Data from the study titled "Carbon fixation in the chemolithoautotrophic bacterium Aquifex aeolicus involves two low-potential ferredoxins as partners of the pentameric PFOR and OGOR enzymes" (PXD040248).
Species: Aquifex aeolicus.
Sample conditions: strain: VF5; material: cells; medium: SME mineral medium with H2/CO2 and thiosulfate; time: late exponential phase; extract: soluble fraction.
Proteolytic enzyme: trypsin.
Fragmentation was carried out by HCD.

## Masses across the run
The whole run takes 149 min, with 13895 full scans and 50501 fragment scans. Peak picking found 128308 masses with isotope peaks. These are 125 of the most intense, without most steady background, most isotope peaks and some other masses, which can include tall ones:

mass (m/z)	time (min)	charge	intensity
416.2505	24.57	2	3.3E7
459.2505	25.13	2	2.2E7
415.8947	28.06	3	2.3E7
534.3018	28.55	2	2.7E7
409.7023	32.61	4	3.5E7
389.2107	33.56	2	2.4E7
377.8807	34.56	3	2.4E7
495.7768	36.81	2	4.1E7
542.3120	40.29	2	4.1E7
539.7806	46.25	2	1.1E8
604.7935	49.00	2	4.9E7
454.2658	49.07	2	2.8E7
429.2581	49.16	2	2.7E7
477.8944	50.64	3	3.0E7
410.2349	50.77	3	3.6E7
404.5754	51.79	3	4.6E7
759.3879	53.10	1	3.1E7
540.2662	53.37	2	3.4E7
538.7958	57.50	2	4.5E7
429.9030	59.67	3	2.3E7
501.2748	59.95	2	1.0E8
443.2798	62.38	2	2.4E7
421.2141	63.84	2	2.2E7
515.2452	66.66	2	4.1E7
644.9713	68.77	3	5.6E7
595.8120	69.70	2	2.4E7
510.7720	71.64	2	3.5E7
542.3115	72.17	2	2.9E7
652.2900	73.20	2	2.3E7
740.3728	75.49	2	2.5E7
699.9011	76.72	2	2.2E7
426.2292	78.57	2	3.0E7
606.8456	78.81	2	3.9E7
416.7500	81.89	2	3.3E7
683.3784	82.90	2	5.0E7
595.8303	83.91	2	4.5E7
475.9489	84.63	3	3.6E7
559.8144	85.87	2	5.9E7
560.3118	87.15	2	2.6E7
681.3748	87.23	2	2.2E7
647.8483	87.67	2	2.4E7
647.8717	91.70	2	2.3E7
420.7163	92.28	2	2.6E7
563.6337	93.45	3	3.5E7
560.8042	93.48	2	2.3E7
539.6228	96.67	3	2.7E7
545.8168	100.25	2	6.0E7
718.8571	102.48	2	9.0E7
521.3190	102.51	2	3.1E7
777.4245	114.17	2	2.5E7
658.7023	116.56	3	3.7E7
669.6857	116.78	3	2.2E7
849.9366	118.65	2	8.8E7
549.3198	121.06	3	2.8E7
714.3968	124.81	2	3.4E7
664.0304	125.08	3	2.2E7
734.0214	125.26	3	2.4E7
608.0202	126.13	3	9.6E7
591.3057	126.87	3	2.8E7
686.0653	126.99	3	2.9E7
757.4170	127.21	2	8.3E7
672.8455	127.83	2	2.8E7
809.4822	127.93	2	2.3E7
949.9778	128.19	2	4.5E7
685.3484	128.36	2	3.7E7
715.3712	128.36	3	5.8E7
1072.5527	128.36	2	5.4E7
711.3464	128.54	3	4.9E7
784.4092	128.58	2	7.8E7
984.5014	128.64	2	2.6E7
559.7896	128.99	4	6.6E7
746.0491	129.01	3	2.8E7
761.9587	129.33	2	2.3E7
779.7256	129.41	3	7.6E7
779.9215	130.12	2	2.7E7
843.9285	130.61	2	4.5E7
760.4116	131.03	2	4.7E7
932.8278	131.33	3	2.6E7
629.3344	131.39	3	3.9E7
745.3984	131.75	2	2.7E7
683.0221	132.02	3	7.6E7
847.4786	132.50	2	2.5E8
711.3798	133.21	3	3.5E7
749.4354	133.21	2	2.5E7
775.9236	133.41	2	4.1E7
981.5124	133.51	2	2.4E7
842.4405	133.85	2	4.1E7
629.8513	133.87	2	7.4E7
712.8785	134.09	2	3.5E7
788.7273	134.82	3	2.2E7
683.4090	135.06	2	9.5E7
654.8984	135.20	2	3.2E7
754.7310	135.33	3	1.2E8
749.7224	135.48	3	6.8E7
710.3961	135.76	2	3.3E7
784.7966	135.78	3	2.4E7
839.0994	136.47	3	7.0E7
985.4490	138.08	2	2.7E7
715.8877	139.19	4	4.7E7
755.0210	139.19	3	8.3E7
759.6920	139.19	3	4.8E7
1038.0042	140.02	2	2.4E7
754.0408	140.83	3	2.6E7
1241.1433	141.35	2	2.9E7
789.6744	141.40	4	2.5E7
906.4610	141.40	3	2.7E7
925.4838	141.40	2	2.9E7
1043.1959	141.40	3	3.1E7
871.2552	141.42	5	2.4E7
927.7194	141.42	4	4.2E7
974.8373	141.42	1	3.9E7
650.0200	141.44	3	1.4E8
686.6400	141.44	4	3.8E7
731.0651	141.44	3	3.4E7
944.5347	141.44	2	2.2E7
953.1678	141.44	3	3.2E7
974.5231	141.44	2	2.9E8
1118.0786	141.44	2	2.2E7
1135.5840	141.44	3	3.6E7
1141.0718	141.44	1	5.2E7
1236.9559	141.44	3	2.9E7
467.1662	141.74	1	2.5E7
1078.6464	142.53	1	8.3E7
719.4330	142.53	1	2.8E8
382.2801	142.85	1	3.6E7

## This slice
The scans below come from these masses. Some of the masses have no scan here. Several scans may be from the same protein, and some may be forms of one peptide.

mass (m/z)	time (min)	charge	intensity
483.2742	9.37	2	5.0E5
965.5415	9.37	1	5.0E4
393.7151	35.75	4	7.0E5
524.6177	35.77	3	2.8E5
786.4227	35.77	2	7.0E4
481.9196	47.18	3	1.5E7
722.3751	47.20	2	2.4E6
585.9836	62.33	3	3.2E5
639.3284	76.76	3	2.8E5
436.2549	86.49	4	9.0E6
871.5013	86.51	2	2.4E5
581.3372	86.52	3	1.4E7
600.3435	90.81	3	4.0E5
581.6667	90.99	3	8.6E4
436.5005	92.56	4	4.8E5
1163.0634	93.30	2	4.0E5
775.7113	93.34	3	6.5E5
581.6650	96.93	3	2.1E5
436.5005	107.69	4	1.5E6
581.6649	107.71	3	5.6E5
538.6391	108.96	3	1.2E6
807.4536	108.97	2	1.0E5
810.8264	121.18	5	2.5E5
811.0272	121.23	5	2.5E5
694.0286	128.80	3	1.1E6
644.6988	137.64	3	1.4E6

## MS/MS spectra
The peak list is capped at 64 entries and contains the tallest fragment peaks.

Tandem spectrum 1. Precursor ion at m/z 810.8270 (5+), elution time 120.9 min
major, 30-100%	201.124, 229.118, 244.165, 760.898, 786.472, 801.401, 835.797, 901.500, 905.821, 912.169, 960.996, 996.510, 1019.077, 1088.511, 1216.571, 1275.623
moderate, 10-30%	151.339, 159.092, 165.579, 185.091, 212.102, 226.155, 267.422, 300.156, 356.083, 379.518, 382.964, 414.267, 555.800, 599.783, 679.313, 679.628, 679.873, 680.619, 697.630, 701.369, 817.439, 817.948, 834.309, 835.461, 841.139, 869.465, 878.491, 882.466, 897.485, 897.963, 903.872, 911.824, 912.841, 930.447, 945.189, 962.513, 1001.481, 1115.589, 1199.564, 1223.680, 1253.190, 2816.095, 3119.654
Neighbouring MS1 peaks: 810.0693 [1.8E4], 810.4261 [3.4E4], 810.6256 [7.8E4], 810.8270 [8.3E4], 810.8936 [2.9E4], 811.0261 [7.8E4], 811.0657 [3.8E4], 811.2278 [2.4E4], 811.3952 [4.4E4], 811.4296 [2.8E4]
Likeliest peptide: INNRLEEIQLKPFKEAIPQGGGAQTVQSAEEEEGIPK via the M+2 peak
Est. probability: 85%
Peaks accounted for:
y2-18 226.155
y2 244.165
int. EGI 300.156
y4 414.267
b9^2 555.800
y11-18^2 599.783
y7 801.401
b23^3 835.461
b23^3 M+1 835.797
b25^3 911.824
y8 930.447
y9 1001.481
b17^2 1019.077
y10 1088.511
y11 1216.571
b10 1223.680

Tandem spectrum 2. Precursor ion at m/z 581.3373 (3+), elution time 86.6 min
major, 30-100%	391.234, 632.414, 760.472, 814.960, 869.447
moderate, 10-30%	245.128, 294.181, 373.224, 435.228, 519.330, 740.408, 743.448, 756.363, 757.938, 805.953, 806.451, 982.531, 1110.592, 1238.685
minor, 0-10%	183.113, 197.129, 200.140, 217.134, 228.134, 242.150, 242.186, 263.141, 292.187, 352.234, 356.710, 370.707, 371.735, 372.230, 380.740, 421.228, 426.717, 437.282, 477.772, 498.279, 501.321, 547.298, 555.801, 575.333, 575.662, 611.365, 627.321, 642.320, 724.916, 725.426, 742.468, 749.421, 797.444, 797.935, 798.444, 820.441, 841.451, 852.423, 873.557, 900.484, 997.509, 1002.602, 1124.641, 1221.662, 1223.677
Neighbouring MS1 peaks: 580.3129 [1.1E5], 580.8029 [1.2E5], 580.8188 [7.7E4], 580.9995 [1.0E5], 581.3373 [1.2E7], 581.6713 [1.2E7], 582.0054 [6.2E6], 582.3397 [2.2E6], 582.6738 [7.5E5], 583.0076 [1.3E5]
Likeliest peptide: INNRLEEIQLKPFK
Est. probability: 99%
Peaks accounted for:
a2 200.140
int. PF-28 217.134
b2 228.134
int. IQ 242.150
int. LK 242.186
int. PF 245.128
y2 294.181
b6^2 370.707
y6-17^2 372.230
y3-18 373.224
y6^2 380.740
y3 391.234
b7-17^2 426.717
b7^2 435.228
y7^2 437.282
b4 498.279
y4-18 501.321
y4 519.330
b9^2 555.801
precursor-18^3 575.333
precursor-17^3 575.662
b5 611.365
y5 632.414
b12^2 724.916
b6 740.408
y6-17 743.448
y12-17^2 749.421
y12^2 757.938
y6 760.472
b13^2 798.444
y13-18^2 805.953
y13-17^2 806.451
y13^2 814.960
a7 841.451
b7-17 852.423
b7 869.447
y7 873.557
b8 982.531
y8 1002.602
b9 1110.592
b10 1223.677

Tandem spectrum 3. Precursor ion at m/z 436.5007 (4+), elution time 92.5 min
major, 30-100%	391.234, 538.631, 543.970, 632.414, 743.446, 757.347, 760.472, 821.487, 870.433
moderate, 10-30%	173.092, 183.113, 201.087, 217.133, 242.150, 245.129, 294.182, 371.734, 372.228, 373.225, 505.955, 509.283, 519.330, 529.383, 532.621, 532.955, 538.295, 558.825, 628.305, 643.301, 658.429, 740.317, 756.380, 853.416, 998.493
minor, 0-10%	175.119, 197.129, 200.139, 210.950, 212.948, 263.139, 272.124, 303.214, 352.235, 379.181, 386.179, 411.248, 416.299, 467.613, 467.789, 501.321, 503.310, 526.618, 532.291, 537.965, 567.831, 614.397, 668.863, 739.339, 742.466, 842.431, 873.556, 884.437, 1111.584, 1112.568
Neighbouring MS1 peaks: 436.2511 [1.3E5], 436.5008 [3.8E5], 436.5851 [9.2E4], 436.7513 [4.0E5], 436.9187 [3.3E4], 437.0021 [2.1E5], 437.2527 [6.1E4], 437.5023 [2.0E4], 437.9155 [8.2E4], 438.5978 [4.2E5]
Compared with scan 2, the neutral mass is about 0.98 Da heavier. Shared peaks include scan 2's y2, y3, y4, y5, y6 and y7. Moved by the same mass: scan 2's b7 to 870.433, b9 to 1111.584.
Likeliest peptide: IN[+0.9840]NRLEEIQLKPFK
Est. probability: 55%
Other candidates: INN[+0.9840]RLEEIQLKPFK - 40%
Same sequence; the site is what is uncertain.
Peaks accounted for (first sequence):
y2 294.182
y6-17^2 372.228
y3-18 373.225
int. N[+0.9840]NR 386.179
y3 391.234
y11^3 467.613
y4-18 501.321
y4 519.330
y13^3 543.970
y5 632.414
y6-17 743.446
y6 760.472
a7 842.431
b7 870.433
y7 873.556
b9 1111.584

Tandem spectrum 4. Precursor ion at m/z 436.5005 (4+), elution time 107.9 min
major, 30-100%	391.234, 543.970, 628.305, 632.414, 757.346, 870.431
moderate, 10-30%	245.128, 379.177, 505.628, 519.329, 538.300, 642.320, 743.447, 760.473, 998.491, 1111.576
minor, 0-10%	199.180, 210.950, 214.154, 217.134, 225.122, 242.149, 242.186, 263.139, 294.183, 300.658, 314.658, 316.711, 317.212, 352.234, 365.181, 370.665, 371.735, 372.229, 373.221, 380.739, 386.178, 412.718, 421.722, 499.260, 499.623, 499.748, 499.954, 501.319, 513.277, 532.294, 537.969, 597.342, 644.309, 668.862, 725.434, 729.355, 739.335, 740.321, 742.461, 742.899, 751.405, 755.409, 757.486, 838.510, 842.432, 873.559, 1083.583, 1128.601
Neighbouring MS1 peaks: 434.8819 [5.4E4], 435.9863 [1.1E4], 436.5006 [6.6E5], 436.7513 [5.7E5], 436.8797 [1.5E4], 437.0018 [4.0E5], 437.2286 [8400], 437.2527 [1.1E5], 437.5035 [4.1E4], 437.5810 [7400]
Relative to scan 2, the neutral mass is about 0.98 Da heavier. Shared peaks include scan 2's y2, y3, y4, y5, y6, y6^2 and y7. Shifted by that mass: scan 2's b4 to 499.260, b7 to 870.431, b9 to 1111.576.
Likeliest peptide: IN[+0.9840]NRLEEIQLKPFK
Est. probability: 50%
Other candidates: INN[+0.9840]RLEEIQLKPFK - 45%
Same sequence; the site is what is uncertain.
Peaks accounted for (first sequence):
int. IQ-28 214.154
int. PF-28 217.134
int. IQ 242.149
int. LK 242.186
int. PF 245.128
y2 294.183
y5^2 316.711
y6-17^2 372.229
y3-18 373.221
y6^2 380.739
int. N[+0.9840]NR 386.178
y3 391.234
b4 499.260
y4-18 501.319
y12^3 505.628
int. NRLE 513.277
y4 519.329
y13^3 543.970
y5 632.414
y6-17 743.447
y6 760.473
a7 842.432
b7 870.431
y7 873.559
a9 1083.583
b9 1111.576

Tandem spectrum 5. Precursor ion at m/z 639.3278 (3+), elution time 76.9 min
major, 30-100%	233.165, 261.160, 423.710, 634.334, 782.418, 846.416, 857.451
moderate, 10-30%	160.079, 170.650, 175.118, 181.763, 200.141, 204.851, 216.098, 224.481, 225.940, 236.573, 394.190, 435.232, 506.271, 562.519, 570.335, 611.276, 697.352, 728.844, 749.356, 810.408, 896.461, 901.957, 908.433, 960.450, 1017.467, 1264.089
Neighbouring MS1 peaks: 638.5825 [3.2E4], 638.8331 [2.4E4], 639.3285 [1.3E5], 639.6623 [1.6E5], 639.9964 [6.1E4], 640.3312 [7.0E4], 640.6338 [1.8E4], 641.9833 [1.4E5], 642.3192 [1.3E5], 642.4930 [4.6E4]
Likeliest peptide: IFAKPGDQVNPDQAIM[+15.9949]R
Est. probability: 99%
Peaks accounted for:
y1 175.118
a2 233.165
b2 261.160
y7^2 423.710
y3 435.232
y4 506.271
y5-64 570.335
int. PGDQVN 611.276
y5 634.334
b13-17^2 697.352
y13^2 728.844
y6 749.356
y7-64 782.418
y7 846.416
b8 857.451
y8-64 896.461
y16^2 901.957
y8 960.450

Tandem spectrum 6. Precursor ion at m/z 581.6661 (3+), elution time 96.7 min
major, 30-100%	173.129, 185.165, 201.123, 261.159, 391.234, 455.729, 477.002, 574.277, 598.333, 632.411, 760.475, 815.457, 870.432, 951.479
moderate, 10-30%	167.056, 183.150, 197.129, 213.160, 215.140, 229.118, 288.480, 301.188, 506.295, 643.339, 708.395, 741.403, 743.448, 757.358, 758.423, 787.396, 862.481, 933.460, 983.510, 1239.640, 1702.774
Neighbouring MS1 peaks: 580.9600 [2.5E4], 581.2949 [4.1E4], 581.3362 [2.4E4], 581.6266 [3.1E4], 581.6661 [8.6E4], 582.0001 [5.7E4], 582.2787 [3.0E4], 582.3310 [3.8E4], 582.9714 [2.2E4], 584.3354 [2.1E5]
Compared with scan 2, the neutral mass is about 0.99 Da heavier. Recurring here: that scan's y3, y5 and y6. Moved by the same mass, divided by the ion's charge: scan 2's b6 to 741.403, b7 to 870.432, b8 to 983.510, y12^2 to 758.423, y13^2 to 815.457.
Likeliest peptide: INN[+0.9840]RLEEIQLKPFK
Est. probability: 55%
Other candidates: IN[+0.9840]NRLEEIQLKPFK - 40%
Same sequence; the site is what is uncertain.
Peaks accounted for (first sequence):
y3 391.234
y5 632.411
b6 741.403
y6-17 743.448
y12^2 758.423
y6 760.475
y13^2 815.457
b7 870.432
b8 983.510

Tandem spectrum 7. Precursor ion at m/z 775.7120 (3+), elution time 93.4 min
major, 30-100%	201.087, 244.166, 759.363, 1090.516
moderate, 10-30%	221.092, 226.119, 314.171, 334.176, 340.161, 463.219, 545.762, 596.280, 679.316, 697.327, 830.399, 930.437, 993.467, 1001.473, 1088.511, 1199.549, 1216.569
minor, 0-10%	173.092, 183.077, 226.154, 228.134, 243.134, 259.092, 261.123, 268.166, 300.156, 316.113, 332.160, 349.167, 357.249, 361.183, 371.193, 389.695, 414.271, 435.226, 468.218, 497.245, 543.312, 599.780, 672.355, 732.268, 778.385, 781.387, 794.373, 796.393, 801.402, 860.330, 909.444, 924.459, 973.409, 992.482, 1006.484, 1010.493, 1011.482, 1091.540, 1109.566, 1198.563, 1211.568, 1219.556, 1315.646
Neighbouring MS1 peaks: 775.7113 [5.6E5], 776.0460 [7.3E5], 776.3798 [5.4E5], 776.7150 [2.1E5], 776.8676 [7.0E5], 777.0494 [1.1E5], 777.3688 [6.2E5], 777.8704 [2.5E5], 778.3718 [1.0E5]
Likeliest peptide: EAIPQGGGAQTVQSAEEEEGIPK
Est. probability: 99%
Peaks accounted for:
a2 173.092
b2-18 183.077
b2 201.087
int. PQ 226.119
y2-18 226.154
int. VQ 228.134
y2 244.166
int. EE 259.092
int. GIP 268.166
int. EGI 300.156
b3 314.171
int. EEG 316.113
int. PQGG 340.161
y3 357.249
y4 414.271
int. PQGGGA 468.218
y5 543.312
y11-18^2 599.780
y6 672.355
b9 781.387
y7 801.402
b10 909.444
y8 930.437
b11-18 992.482
b11-17 993.467
y9 1001.473
y20^2 1006.484
b11 1010.493
y10 1088.511
b12-18 1091.540
b12 1109.566
y11-18 1198.563
y11-17 1199.549
y11 1216.569
y12 1315.646

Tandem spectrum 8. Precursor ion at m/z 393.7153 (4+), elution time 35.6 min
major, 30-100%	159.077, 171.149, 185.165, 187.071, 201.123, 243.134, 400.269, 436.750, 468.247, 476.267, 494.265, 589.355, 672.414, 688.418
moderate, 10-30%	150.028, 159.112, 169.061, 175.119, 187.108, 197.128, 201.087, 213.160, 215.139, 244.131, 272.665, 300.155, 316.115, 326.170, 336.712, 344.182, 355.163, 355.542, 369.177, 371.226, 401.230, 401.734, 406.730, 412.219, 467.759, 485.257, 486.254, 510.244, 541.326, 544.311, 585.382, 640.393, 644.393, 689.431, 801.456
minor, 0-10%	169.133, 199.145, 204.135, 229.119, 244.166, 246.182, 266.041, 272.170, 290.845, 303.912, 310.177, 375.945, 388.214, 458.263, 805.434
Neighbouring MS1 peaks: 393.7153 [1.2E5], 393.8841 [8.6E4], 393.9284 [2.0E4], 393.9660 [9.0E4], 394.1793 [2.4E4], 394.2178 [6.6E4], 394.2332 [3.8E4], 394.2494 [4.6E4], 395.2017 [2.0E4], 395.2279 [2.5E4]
Likeliest peptide: IEGVSVDAESGKPRK
Est. probability: 99%
Peaks accounted for:
a2 215.139
b2 243.134
b3 300.155
int. DAE 316.115
y6^2 336.712
y3 400.269
y7^2 401.230
y7^2 M+1 401.734
y8^2 436.750
a5 458.263
b5-18 468.247
y9-18^2 485.257
b5 486.254
y9^2 494.265
y5 585.382
y6 672.414
y7 801.456

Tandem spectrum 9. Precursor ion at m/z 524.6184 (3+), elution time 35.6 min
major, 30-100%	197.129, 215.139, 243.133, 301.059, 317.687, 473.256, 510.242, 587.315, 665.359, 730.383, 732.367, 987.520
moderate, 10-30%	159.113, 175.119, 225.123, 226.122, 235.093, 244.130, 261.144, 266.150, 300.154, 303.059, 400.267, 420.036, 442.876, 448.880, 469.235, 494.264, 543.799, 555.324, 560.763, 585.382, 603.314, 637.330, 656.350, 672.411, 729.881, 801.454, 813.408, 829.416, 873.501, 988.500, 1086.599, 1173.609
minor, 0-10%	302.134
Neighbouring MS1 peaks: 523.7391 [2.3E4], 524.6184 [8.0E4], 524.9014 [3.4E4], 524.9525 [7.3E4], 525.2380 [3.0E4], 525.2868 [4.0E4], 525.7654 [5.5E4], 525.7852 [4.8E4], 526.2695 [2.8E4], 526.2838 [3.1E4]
Same neutral mass as scan 8, at another charge and at about the same time. The peaks in common include scan 8's b2, b3, y3, y5, y6, y7 and y9^2.
Likeliest peptide: IEGVSVDAESGKPRK
Est. probability: 99%
Peaks accounted for:
a2 215.139
b2-18 225.123
b2 243.133
int. GVS 244.130
b3 300.154
int. SVD 302.134
y3 400.267
y9^2 494.264
y10^2 543.799
y5 585.382
y11^2 587.315
y13-18^2 656.350
y13^2 665.359
y6 672.411
y14^2 729.881
y14^2 M+1 730.383
y7 801.454
y9 987.520
y10 1086.599
y11 1173.609

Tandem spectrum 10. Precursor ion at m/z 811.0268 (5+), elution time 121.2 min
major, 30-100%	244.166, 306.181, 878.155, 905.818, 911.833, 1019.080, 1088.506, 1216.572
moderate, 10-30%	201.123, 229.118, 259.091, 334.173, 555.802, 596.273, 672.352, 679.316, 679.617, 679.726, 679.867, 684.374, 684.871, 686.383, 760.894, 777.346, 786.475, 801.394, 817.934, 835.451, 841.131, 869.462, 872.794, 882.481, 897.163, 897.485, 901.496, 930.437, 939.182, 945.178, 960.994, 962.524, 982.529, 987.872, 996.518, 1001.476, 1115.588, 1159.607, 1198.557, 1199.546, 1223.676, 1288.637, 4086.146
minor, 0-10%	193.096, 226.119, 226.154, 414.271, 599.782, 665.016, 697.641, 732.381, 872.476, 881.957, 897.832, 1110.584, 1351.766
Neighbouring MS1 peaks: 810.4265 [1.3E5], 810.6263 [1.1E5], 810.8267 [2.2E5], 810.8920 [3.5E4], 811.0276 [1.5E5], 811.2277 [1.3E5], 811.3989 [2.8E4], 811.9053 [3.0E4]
Likeliest peptide: INNRLEEIQLKPFKEAIPQGGGAQTVQSAEEEEGIPK via the M+3 peak
Est. probability: 95%
Peaks accounted for:
int. TV 201.123
int. PQ 226.119
y2-18 226.154
y2 244.166
int. EE 259.091
b5^2 306.181
y4 414.271
b9^2 555.802
y11-18^2 599.782
y6 672.352
b17^3 679.726
int. PFKEAI 686.383
y7 801.394
b23^3 835.451
b7 869.462
b24^3 878.155
b25^3 911.833
y8 930.437
b16^2 962.524
b8 982.529
y9 1001.476
b17^2 1019.080
y10 1088.506
b9 1110.584
y11-18 1198.557
y11-17 1199.546
y11 1216.572
b10 1223.676
b11 1351.766

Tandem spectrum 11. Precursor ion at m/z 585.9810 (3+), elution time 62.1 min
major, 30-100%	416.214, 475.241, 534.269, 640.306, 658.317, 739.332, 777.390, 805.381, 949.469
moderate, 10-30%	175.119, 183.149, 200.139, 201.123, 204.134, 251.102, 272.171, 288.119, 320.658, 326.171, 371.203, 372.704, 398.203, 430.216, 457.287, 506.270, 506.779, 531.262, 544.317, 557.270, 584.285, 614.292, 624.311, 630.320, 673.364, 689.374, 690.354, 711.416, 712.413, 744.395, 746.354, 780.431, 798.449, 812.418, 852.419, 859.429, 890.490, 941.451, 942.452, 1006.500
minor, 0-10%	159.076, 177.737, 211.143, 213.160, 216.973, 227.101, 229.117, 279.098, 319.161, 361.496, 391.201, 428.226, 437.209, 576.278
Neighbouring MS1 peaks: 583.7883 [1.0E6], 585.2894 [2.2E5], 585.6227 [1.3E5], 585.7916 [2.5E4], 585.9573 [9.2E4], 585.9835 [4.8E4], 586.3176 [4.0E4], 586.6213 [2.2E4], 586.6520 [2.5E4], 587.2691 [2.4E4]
Likeliest peptide: [+57.0215]-VRIEGVSVDAESGKPR
Est. probability: 30%
Other candidates: VRIE[+57.0215]GVSVDAESGKPR - 30%
Same sequence; the site is what is uncertain.
Peaks accounted for (first sequence):
y1 175.119
y2 272.171
y7^2 372.704
y8^2 430.216
y4 457.287
b9^2 506.779
y5 544.317
y6 673.364
b6 711.416
y7 744.395
b7-18 780.431
b7 798.449
y8 859.429

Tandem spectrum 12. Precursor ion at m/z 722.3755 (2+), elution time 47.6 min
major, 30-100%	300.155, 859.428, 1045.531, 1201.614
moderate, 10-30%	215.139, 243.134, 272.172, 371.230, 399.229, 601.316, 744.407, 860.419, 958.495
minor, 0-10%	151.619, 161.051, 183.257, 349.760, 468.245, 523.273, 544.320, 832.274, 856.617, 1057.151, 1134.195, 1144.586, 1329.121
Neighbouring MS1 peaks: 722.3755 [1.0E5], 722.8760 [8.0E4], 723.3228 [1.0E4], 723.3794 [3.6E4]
Relative to scan 8, this peptide measures about 128.10 Da lighter. The peaks in common include that scan's b2 and b3. Moved by the same mass: scan 8's y3 to 272.172 (y2 here), y6 to 544.320 (y5 here).
Likeliest peptide: IEGVSVDAESGKPR
Est. probability: 99%
Peaks accounted for:
a2 215.139
b2 243.134
y2 272.172
b3 300.155
a4 371.230
b4 399.229
b5-18 468.245
y10^2 523.273
y5 544.320
y12^2 601.316
y7 744.407
y8 859.428
y9 958.495
y10 1045.531
y11 1144.586
y12 1201.614

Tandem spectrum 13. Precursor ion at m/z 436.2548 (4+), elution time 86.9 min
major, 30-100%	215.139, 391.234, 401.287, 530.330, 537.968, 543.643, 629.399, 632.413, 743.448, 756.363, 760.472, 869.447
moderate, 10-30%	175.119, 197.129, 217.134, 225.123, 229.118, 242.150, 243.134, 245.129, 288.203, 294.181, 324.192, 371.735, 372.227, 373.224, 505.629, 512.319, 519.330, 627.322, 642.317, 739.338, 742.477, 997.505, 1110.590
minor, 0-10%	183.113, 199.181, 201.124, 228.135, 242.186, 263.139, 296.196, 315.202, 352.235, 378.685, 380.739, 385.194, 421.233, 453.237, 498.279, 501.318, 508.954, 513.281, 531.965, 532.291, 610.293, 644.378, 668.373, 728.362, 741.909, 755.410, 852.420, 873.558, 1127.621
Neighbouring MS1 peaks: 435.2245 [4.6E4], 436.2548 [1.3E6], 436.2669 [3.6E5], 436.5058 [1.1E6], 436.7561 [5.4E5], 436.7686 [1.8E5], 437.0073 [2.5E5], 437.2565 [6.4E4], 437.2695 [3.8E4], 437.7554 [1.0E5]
The same neutral mass as scan 2, at another charge and at about the same time. Recurring here: scan 2's b9, y2, y3, y4, y5, y6, y6^2 and y7.
Likeliest peptide: INNRLEEIQLKPFK
Est. probability: 98%
Peaks accounted for:
b2 228.135
y2 294.181
y6-17^2 372.227
y3-18 373.224
y6^2 380.739
int. NNR 385.194
y3 391.234
b4 498.279
y4-18 501.318
y12^3 505.629
int. NRLE 513.281
y4 519.330
y13^3 543.643
y5 632.413
y6-17 743.448
y6 760.472
b7-17 852.420
b7 869.447
y7 873.558
b9 1110.590

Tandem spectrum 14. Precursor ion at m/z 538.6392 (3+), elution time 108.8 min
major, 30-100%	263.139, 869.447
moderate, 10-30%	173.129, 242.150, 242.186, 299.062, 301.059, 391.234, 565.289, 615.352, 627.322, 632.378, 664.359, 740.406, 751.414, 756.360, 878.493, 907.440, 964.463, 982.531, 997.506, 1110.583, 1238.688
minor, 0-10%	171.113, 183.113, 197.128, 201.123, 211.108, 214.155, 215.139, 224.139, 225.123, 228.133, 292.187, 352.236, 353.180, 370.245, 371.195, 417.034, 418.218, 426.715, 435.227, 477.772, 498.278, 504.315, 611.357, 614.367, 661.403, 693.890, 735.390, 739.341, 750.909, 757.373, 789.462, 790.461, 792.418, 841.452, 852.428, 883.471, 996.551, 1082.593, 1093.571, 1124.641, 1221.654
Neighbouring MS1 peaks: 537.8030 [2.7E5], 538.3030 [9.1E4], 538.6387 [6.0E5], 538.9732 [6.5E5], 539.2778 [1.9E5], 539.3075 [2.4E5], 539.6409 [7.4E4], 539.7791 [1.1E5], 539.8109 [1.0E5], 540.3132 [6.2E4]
Relative to scan 2, this peptide measures about 128.09 Da lighter. The peaks in common include scan 2's b2, b4, b5, b6, b7, b7^2, b8 and b9. Shifted by that mass, divided by the ion's charge: that scan's y3 to 263.139 (y2 here), y4 to 391.234 (y3 here), y5 to 504.315 (y4 here), y6 to 632.378 (y5 here), y12^2 to 693.890 (y11^2 here).
Likeliest peptide: INNRLEEIQLKPF
Est. probability: 99%
Peaks accounted for:
b2-17 211.108
int. IQ-28 214.155
b2 228.133
int. IQ 242.150
int. LK 242.186
y2 263.139
int. EIQ-18 353.180
int. QLK 370.245
int. EIQ 371.195
y3 391.234
b7-17^2 426.715
b7^2 435.227
b4 498.278
y4 504.315
b5 611.357
y5-17 615.352
y5 632.378
y11^2 693.890
b6 740.406
y12^2 750.909
y12^2 M+1 751.414
a7 841.452
b7-17 852.428
b7 869.447
b8 982.531
a9 1082.593
b9-17 1093.571
b9 1110.583

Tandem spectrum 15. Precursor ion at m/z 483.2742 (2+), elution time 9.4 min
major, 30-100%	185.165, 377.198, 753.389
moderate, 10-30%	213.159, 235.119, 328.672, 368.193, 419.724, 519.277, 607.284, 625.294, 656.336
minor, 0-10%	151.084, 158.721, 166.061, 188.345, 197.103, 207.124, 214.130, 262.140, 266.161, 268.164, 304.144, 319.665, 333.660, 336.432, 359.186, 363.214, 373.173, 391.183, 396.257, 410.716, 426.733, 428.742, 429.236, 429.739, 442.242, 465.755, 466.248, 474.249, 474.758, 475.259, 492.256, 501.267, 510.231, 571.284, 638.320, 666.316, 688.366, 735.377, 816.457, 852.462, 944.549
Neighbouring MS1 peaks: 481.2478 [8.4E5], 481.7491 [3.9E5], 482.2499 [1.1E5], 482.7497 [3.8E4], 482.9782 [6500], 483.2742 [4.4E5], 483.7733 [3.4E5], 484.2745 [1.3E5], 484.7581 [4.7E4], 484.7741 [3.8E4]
Likeliest peptide: IVPHKEDK
Est. probability: 99%
Peaks accounted for:
a2 185.165
int. PH-28 207.124
b2 213.159
int. PH 235.119
y2 262.140
int. HK 266.161
y5-18^2 319.665
y5^2 328.672
int. PHK 363.214
y6-18^2 368.193
y3-18 373.173
y6^2 377.198
y3 391.183
y7^2 426.733
precursor-17^2 474.758
precursor-17^2 M+1 475.259
int. PHKE 492.256
y4-18 501.267
int. HKED 510.231
y4 519.277
int. PHKED 607.284
y5-18 638.320
y5 656.336
y6-18 735.377
y6 753.389
y7 852.462

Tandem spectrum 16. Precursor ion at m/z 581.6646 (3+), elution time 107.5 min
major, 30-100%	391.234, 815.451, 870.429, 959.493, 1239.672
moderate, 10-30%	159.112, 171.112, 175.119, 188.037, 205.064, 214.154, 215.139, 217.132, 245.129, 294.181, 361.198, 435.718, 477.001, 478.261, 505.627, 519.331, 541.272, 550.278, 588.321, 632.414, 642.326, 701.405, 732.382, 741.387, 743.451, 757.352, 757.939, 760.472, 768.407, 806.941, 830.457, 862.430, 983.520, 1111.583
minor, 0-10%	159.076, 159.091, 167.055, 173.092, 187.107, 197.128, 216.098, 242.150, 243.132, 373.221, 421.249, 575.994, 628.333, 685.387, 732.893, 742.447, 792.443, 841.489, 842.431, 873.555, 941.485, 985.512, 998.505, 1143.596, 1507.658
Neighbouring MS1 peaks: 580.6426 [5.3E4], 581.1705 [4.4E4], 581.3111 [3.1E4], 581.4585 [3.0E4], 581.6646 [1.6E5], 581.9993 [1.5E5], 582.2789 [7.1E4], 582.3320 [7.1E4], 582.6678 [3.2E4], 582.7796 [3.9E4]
Relative to scan 13, this peptide measures about 0.98 Da heavier. The peaks in common include that scan's y2, y3, y4, y5, y6, y7 and y12^3. Shifted by that mass: scan 13's b7 to 870.429, b9 to 1111.583.
Likeliest peptide: IN[+0.9840]NRLEEIQLKPFK
Est. probability: 95%
Peaks accounted for:
int. IQ-28 214.154
int. LE-28 215.139
int. PF-28 217.132
int. IQ 242.150
int. LE 243.132
int. PF 245.129
y2 294.181
y3-18 373.221
y3 391.234
b7^2 435.718
y12^3 505.627
y4 519.331
precursor-17^3 575.994
y5 632.414
b6 741.387
y6-17 743.451
y12^2 757.939
y6 760.472
y13-17^2 806.941
y13^2 815.451
a7 842.431
b7 870.429
y7 873.555
b8 983.520
b9 1111.583

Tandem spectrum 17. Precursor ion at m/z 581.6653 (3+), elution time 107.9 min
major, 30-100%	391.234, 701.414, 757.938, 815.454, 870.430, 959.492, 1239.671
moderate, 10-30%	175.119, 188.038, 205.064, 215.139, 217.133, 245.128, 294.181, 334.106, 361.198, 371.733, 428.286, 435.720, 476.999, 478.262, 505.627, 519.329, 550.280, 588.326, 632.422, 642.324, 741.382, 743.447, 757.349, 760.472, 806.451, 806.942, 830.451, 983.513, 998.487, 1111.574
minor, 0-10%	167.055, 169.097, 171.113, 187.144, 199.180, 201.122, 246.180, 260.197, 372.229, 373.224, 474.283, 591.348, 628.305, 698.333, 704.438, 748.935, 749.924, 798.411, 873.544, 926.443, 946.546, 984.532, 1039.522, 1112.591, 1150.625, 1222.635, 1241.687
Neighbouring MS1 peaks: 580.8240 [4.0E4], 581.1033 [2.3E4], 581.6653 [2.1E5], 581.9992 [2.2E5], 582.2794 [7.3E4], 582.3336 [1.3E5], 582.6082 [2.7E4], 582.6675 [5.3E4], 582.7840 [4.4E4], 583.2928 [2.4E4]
Same precursor as scan 16 and at about the same time. Shared peaks include scan 16's b9, y2, y3, y4, y6, y12^2, y12^3 and y13^2.
Likeliest peptide: IN[+0.9840]NRLEEIQLKPFK
Est. probability: 95%
Peaks accounted for:
a2 201.122
int. PF-28 217.133
int. PF 245.128
y2 294.181
y6-17^2 372.229
y3-18 373.224
y3 391.234
b7^2 435.720
y12^3 505.627
y4 519.329
b6 741.382
y6-17 743.447
y12-18^2 748.935
y12^2 757.938
y6 760.472
y13-18^2 806.451
y13-17^2 806.942
y13^2 815.454
b7 870.430
b8 983.513
b9 1111.574

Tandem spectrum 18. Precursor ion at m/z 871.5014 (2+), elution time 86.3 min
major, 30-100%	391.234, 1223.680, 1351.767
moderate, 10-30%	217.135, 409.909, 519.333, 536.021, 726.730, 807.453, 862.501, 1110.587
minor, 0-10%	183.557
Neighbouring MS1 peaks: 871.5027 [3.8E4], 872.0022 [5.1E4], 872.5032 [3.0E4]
Same neutral mass as scan 2, at another charge and at about the same time. Recurring here: that scan's b9, b10, y3 and y4.
Likeliest peptide: INNRLEEIQLKPFK
Est. probability: 60%
Peaks accounted for:
y3 391.234
y4 519.333
precursor-18^2 862.501
b9 1110.587
b10 1223.680
b11 1351.767

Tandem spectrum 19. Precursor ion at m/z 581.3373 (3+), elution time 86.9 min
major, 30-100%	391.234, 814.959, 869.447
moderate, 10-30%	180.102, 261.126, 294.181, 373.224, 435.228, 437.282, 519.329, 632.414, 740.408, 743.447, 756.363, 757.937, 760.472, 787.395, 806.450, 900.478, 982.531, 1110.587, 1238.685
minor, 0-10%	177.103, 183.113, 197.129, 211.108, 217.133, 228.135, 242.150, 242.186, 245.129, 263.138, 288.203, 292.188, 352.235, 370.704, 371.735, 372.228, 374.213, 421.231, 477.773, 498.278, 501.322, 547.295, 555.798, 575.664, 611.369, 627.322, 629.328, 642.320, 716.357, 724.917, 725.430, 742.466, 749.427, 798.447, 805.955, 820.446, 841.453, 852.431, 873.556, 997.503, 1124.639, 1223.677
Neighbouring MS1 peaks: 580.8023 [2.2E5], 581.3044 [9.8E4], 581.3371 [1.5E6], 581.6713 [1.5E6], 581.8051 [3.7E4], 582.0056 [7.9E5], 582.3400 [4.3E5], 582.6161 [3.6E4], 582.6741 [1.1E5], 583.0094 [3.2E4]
The same precursor as scan 2 and at about the same time. The peaks in common include scan 2's y3, y4, y5, y6, y7, y7^2, y12^2 and y13^2.
Likeliest peptide: INNRLEEIQLKPFK
Est. probability: 99%
Peaks accounted for:
b2-17 211.108
int. PF-28 217.133
b2 228.135
int. IQ 242.150
int. LK 242.186
int. PF 245.129
y2 294.181
b6^2 370.704
y6-17^2 372.228
y3-18 373.224
y3 391.234
b7^2 435.228
y7^2 437.282
b4 498.278
y4-18 501.322
y4 519.329
b9^2 555.798
precursor-17^3 575.664
b5 611.369
y5 632.414
b12^2 724.917
b6 740.408
y6-17 743.447
y12-17^2 749.427
y12^2 757.937
y6 760.472
b13^2 798.447
y13-18^2 805.955
y13-17^2 806.450
y13^2 814.959
a7 841.453
b7 869.447
y7 873.556
b8 982.531
b9 1110.587
b10 1223.677

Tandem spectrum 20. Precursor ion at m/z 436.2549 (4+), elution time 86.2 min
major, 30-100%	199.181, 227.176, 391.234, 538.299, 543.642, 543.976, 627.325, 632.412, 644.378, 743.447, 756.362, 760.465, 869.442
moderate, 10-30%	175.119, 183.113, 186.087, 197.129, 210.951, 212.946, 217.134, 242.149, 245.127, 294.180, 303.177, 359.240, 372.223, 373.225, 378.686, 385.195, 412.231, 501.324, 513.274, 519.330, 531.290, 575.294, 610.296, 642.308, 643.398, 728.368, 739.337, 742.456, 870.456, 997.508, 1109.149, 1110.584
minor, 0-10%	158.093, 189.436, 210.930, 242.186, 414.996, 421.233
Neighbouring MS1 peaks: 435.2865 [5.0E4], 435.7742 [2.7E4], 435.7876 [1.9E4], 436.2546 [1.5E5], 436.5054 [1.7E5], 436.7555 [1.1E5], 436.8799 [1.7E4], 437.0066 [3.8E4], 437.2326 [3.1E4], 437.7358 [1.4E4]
The same precursor as scan 13. Shared peaks include that scan's b7, b9, y2, y3, y4, y5, y6 and y13^3.
Likeliest peptide: INNRLEEIQLKPFK
Est. probability: 98%
Peaks accounted for:
y2 294.180
y6-17^2 372.223
y3-18 373.225
int. NNR 385.195
y3 391.234
int. NRLE 513.274
y4 519.330
y13^3 543.642
y13^3 M+1 543.976
y5 632.412
y6-17 743.447
y6 760.465
b7 869.442
b9 1110.584

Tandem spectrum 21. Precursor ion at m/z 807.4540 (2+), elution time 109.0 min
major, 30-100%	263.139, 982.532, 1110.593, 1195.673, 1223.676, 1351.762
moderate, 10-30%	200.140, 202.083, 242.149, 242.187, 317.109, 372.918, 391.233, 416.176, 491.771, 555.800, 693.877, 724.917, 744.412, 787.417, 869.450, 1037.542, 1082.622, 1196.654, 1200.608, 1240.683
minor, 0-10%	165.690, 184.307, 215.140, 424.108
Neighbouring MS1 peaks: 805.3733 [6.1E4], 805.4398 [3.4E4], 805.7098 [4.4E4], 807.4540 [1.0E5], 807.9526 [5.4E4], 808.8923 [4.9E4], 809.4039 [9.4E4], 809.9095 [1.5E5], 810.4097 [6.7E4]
The same neutral mass as scan 14, at another charge and at about the same time. Shared peaks include that scan's b7, b8, b9, y2 and y3.
Likeliest peptide: INNRLEEIQLKPF
Est. probability: 99%
Peaks accounted for:
a2 200.140
int. IQ 242.149
int. LK 242.187
y2 263.139
y3 391.233
b8^2 491.771
b9^2 555.800
b12^2 724.917
b7 869.450
b8 982.532
b9 1110.593
b10 1223.676
b11 1351.762

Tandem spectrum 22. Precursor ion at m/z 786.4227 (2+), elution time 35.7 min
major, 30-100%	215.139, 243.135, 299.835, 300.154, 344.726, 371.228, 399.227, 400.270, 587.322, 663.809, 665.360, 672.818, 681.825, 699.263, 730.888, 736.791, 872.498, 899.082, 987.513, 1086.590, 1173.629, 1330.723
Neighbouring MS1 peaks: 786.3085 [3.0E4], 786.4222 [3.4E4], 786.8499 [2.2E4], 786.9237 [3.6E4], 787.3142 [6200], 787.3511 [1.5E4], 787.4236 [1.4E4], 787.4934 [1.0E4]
Same neutral mass as scan 8, at another charge and at about the same time. The peaks in common include that scan's b2, b3 and y3.
Likeliest peptide: IEGVSVDAESGKPRK
Est. probability: 99%
Peaks accounted for:
a2 215.139
b2 243.135
b3 300.154
a4 371.228
b4 399.227
y3 400.270
y11^2 587.322
y13^2 665.360
y8 872.498
y9 987.513
y10 1086.590
y11 1173.629

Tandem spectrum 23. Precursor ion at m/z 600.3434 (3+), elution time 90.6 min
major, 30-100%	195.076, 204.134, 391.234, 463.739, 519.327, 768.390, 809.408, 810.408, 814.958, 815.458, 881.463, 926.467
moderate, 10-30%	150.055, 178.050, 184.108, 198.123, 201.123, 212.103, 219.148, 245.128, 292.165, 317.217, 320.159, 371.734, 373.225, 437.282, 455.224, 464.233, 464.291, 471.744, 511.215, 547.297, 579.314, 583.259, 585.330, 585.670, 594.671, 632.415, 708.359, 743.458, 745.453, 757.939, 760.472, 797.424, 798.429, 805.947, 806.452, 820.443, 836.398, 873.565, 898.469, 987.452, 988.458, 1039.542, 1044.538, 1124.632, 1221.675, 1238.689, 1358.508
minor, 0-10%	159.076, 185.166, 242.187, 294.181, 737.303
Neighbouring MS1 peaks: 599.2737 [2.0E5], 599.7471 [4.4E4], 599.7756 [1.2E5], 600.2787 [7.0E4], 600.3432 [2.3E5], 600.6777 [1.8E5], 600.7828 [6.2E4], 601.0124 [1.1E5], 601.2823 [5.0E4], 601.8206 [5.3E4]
Compared with scan 20, the neutral mass is about 57.02 Da heavier. Recurring here: scan 20's y2, y3, y4, y5 and y6. Shifted by that mass: that scan's b7 to 926.467.
Likeliest peptide: [+57.0215]-INNRLEEIQLKPFK
Est. probability: 80%
Peaks accounted for:
y2 294.181
y3-18 373.225
y3 391.234
y7^2 437.282
b7-17^2 455.224
b7^2 463.739
y4 519.327
precursor-17^3 594.671
y5 632.415
y12^2 757.939
y6 760.472
b6 797.424
y13-18^2 805.947
y13-17^2 806.452
y13^2 814.958
y13^2 M+1 815.458
y7 873.565
a7 898.469
b7 926.467
b8 1039.542

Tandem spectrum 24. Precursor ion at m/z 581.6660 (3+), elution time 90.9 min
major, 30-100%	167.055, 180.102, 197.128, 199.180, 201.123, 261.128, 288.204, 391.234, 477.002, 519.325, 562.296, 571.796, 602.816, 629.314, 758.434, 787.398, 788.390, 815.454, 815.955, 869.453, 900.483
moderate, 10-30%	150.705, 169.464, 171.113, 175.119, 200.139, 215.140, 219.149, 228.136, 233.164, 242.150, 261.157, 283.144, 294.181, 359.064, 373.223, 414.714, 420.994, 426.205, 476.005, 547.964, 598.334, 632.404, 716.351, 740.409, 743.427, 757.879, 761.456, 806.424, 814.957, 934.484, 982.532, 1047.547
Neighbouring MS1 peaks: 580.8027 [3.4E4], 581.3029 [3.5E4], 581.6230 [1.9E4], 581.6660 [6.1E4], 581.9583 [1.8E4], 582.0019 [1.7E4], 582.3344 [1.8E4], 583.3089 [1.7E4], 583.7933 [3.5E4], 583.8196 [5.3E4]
Same precursor as scan 17, but 17 min earlier. A modification may sit on another residue here, which would move the fragments between the two sites. The peaks in common include that scan's y2, y3, y4 and y13^2.
Likeliest peptide: INNRLEEIQ[+0.9840]LKPFK
Est. probability: 98%
Peaks accounted for:
a2 200.139
b2 228.136
y2 294.181
y3-18 373.223
y3 391.234
y4 519.325
y5 632.404
b6 740.409
y12^2 758.434
y6 761.456
y13^2 815.454
y13^2 M+1 815.955
b7 869.453
b8 982.532

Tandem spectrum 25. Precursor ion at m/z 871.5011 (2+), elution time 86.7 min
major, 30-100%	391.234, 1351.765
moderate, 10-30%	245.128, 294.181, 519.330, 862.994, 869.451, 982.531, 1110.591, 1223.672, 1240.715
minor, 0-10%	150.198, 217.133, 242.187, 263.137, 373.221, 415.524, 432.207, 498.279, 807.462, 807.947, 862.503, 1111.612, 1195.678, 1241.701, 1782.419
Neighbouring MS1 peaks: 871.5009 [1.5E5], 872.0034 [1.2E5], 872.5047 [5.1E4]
Same neutral mass as scan 2, in a different charge state and at about the same time. Shared peaks include that scan's b4, b7, b8, b9, b10, y2, y3 and y4.
Likeliest peptide: INNRLEEIQLKPFK
Est. probability: 99%
Peaks accounted for:
int. PF-28 217.133
int. LK 242.187
int. PF 245.128
y2 294.181
y3-18 373.221
y3 391.234
b4 498.279
y4 519.330
precursor-18^2 862.503
precursor-17^2 862.994
b7 869.451
b8 982.531
b9 1110.591
a10 1195.678
b10 1223.672
b11 1351.765

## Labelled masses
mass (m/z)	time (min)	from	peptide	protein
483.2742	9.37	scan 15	IVPHKEDK	pycA
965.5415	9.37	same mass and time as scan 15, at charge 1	IVPHKEDK	pycA
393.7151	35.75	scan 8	IEGVSVDAESGKPRK	pycA
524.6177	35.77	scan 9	IEGVSVDAESGKPRK	pycA
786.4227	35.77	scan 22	IEGVSVDAESGKPRK	pycA
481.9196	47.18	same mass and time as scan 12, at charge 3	IEGVSVDAESGKPR	pycA
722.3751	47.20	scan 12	IEGVSVDAESGKPR	pycA
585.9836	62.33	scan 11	[+57.0215]-VRIEGVSVDAESGKPR (only a guess)	pycA, if the peptide is right
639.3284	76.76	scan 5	IFAKPGDQVNPDQAIM[+15.9949]R	pycA
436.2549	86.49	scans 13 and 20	INNRLEEIQLKPFK	pycA
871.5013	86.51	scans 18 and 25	INNRLEEIQLKPFK	pycA
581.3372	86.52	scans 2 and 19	INNRLEEIQLKPFK	pycA
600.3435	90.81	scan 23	[+57.0215]-INNRLEEIQLKPFK (uncertain)	pycA, if the peptide is right
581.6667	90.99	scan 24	INNRLEEIQ[+0.9840]LKPFK	pycA
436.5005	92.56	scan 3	IN[+0.9840]NRLEEIQLKPFK (site uncertain)	pycA
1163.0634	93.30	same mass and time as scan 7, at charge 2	EAIPQGGGAQTVQSAEEEEGIPK	pycA
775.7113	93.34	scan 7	EAIPQGGGAQTVQSAEEEEGIPK	pycA
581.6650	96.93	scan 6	INN[+0.9840]RLEEIQLKPFK (site uncertain)	pycA
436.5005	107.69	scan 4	IN[+0.9840]NRLEEIQLKPFK (site uncertain)	pycA
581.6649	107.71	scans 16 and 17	IN[+0.9840]NRLEEIQLKPFK	pycA
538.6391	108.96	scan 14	INNRLEEIQLKPF	pycA
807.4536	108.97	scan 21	INNRLEEIQLKPF	pycA
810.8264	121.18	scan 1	INNRLEEIQLKPFKEAIPQGGGAQTVQSAEEEEGIPK via the M+2 peak	pycA
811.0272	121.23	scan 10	INNRLEEIQLKPFKEAIPQGGGAQTVQSAEEEEGIPK via the M+3 peak	pycA
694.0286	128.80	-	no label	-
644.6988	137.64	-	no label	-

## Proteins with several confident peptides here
- Scans 1, 2, 3, 4, 5, 6, 7, 8, 9, 10, 12, 13, 14, 15, 16, 17, 19, 20, 21, 22, 24 and 25: 8 peptides of Pyruvate carboxylase c-terminal domain (pycA, O67484). These scans cover residues 518-532, 537-573 and 628-652 of its 655 residues. Scans 11, 18 and 23 may belong here too.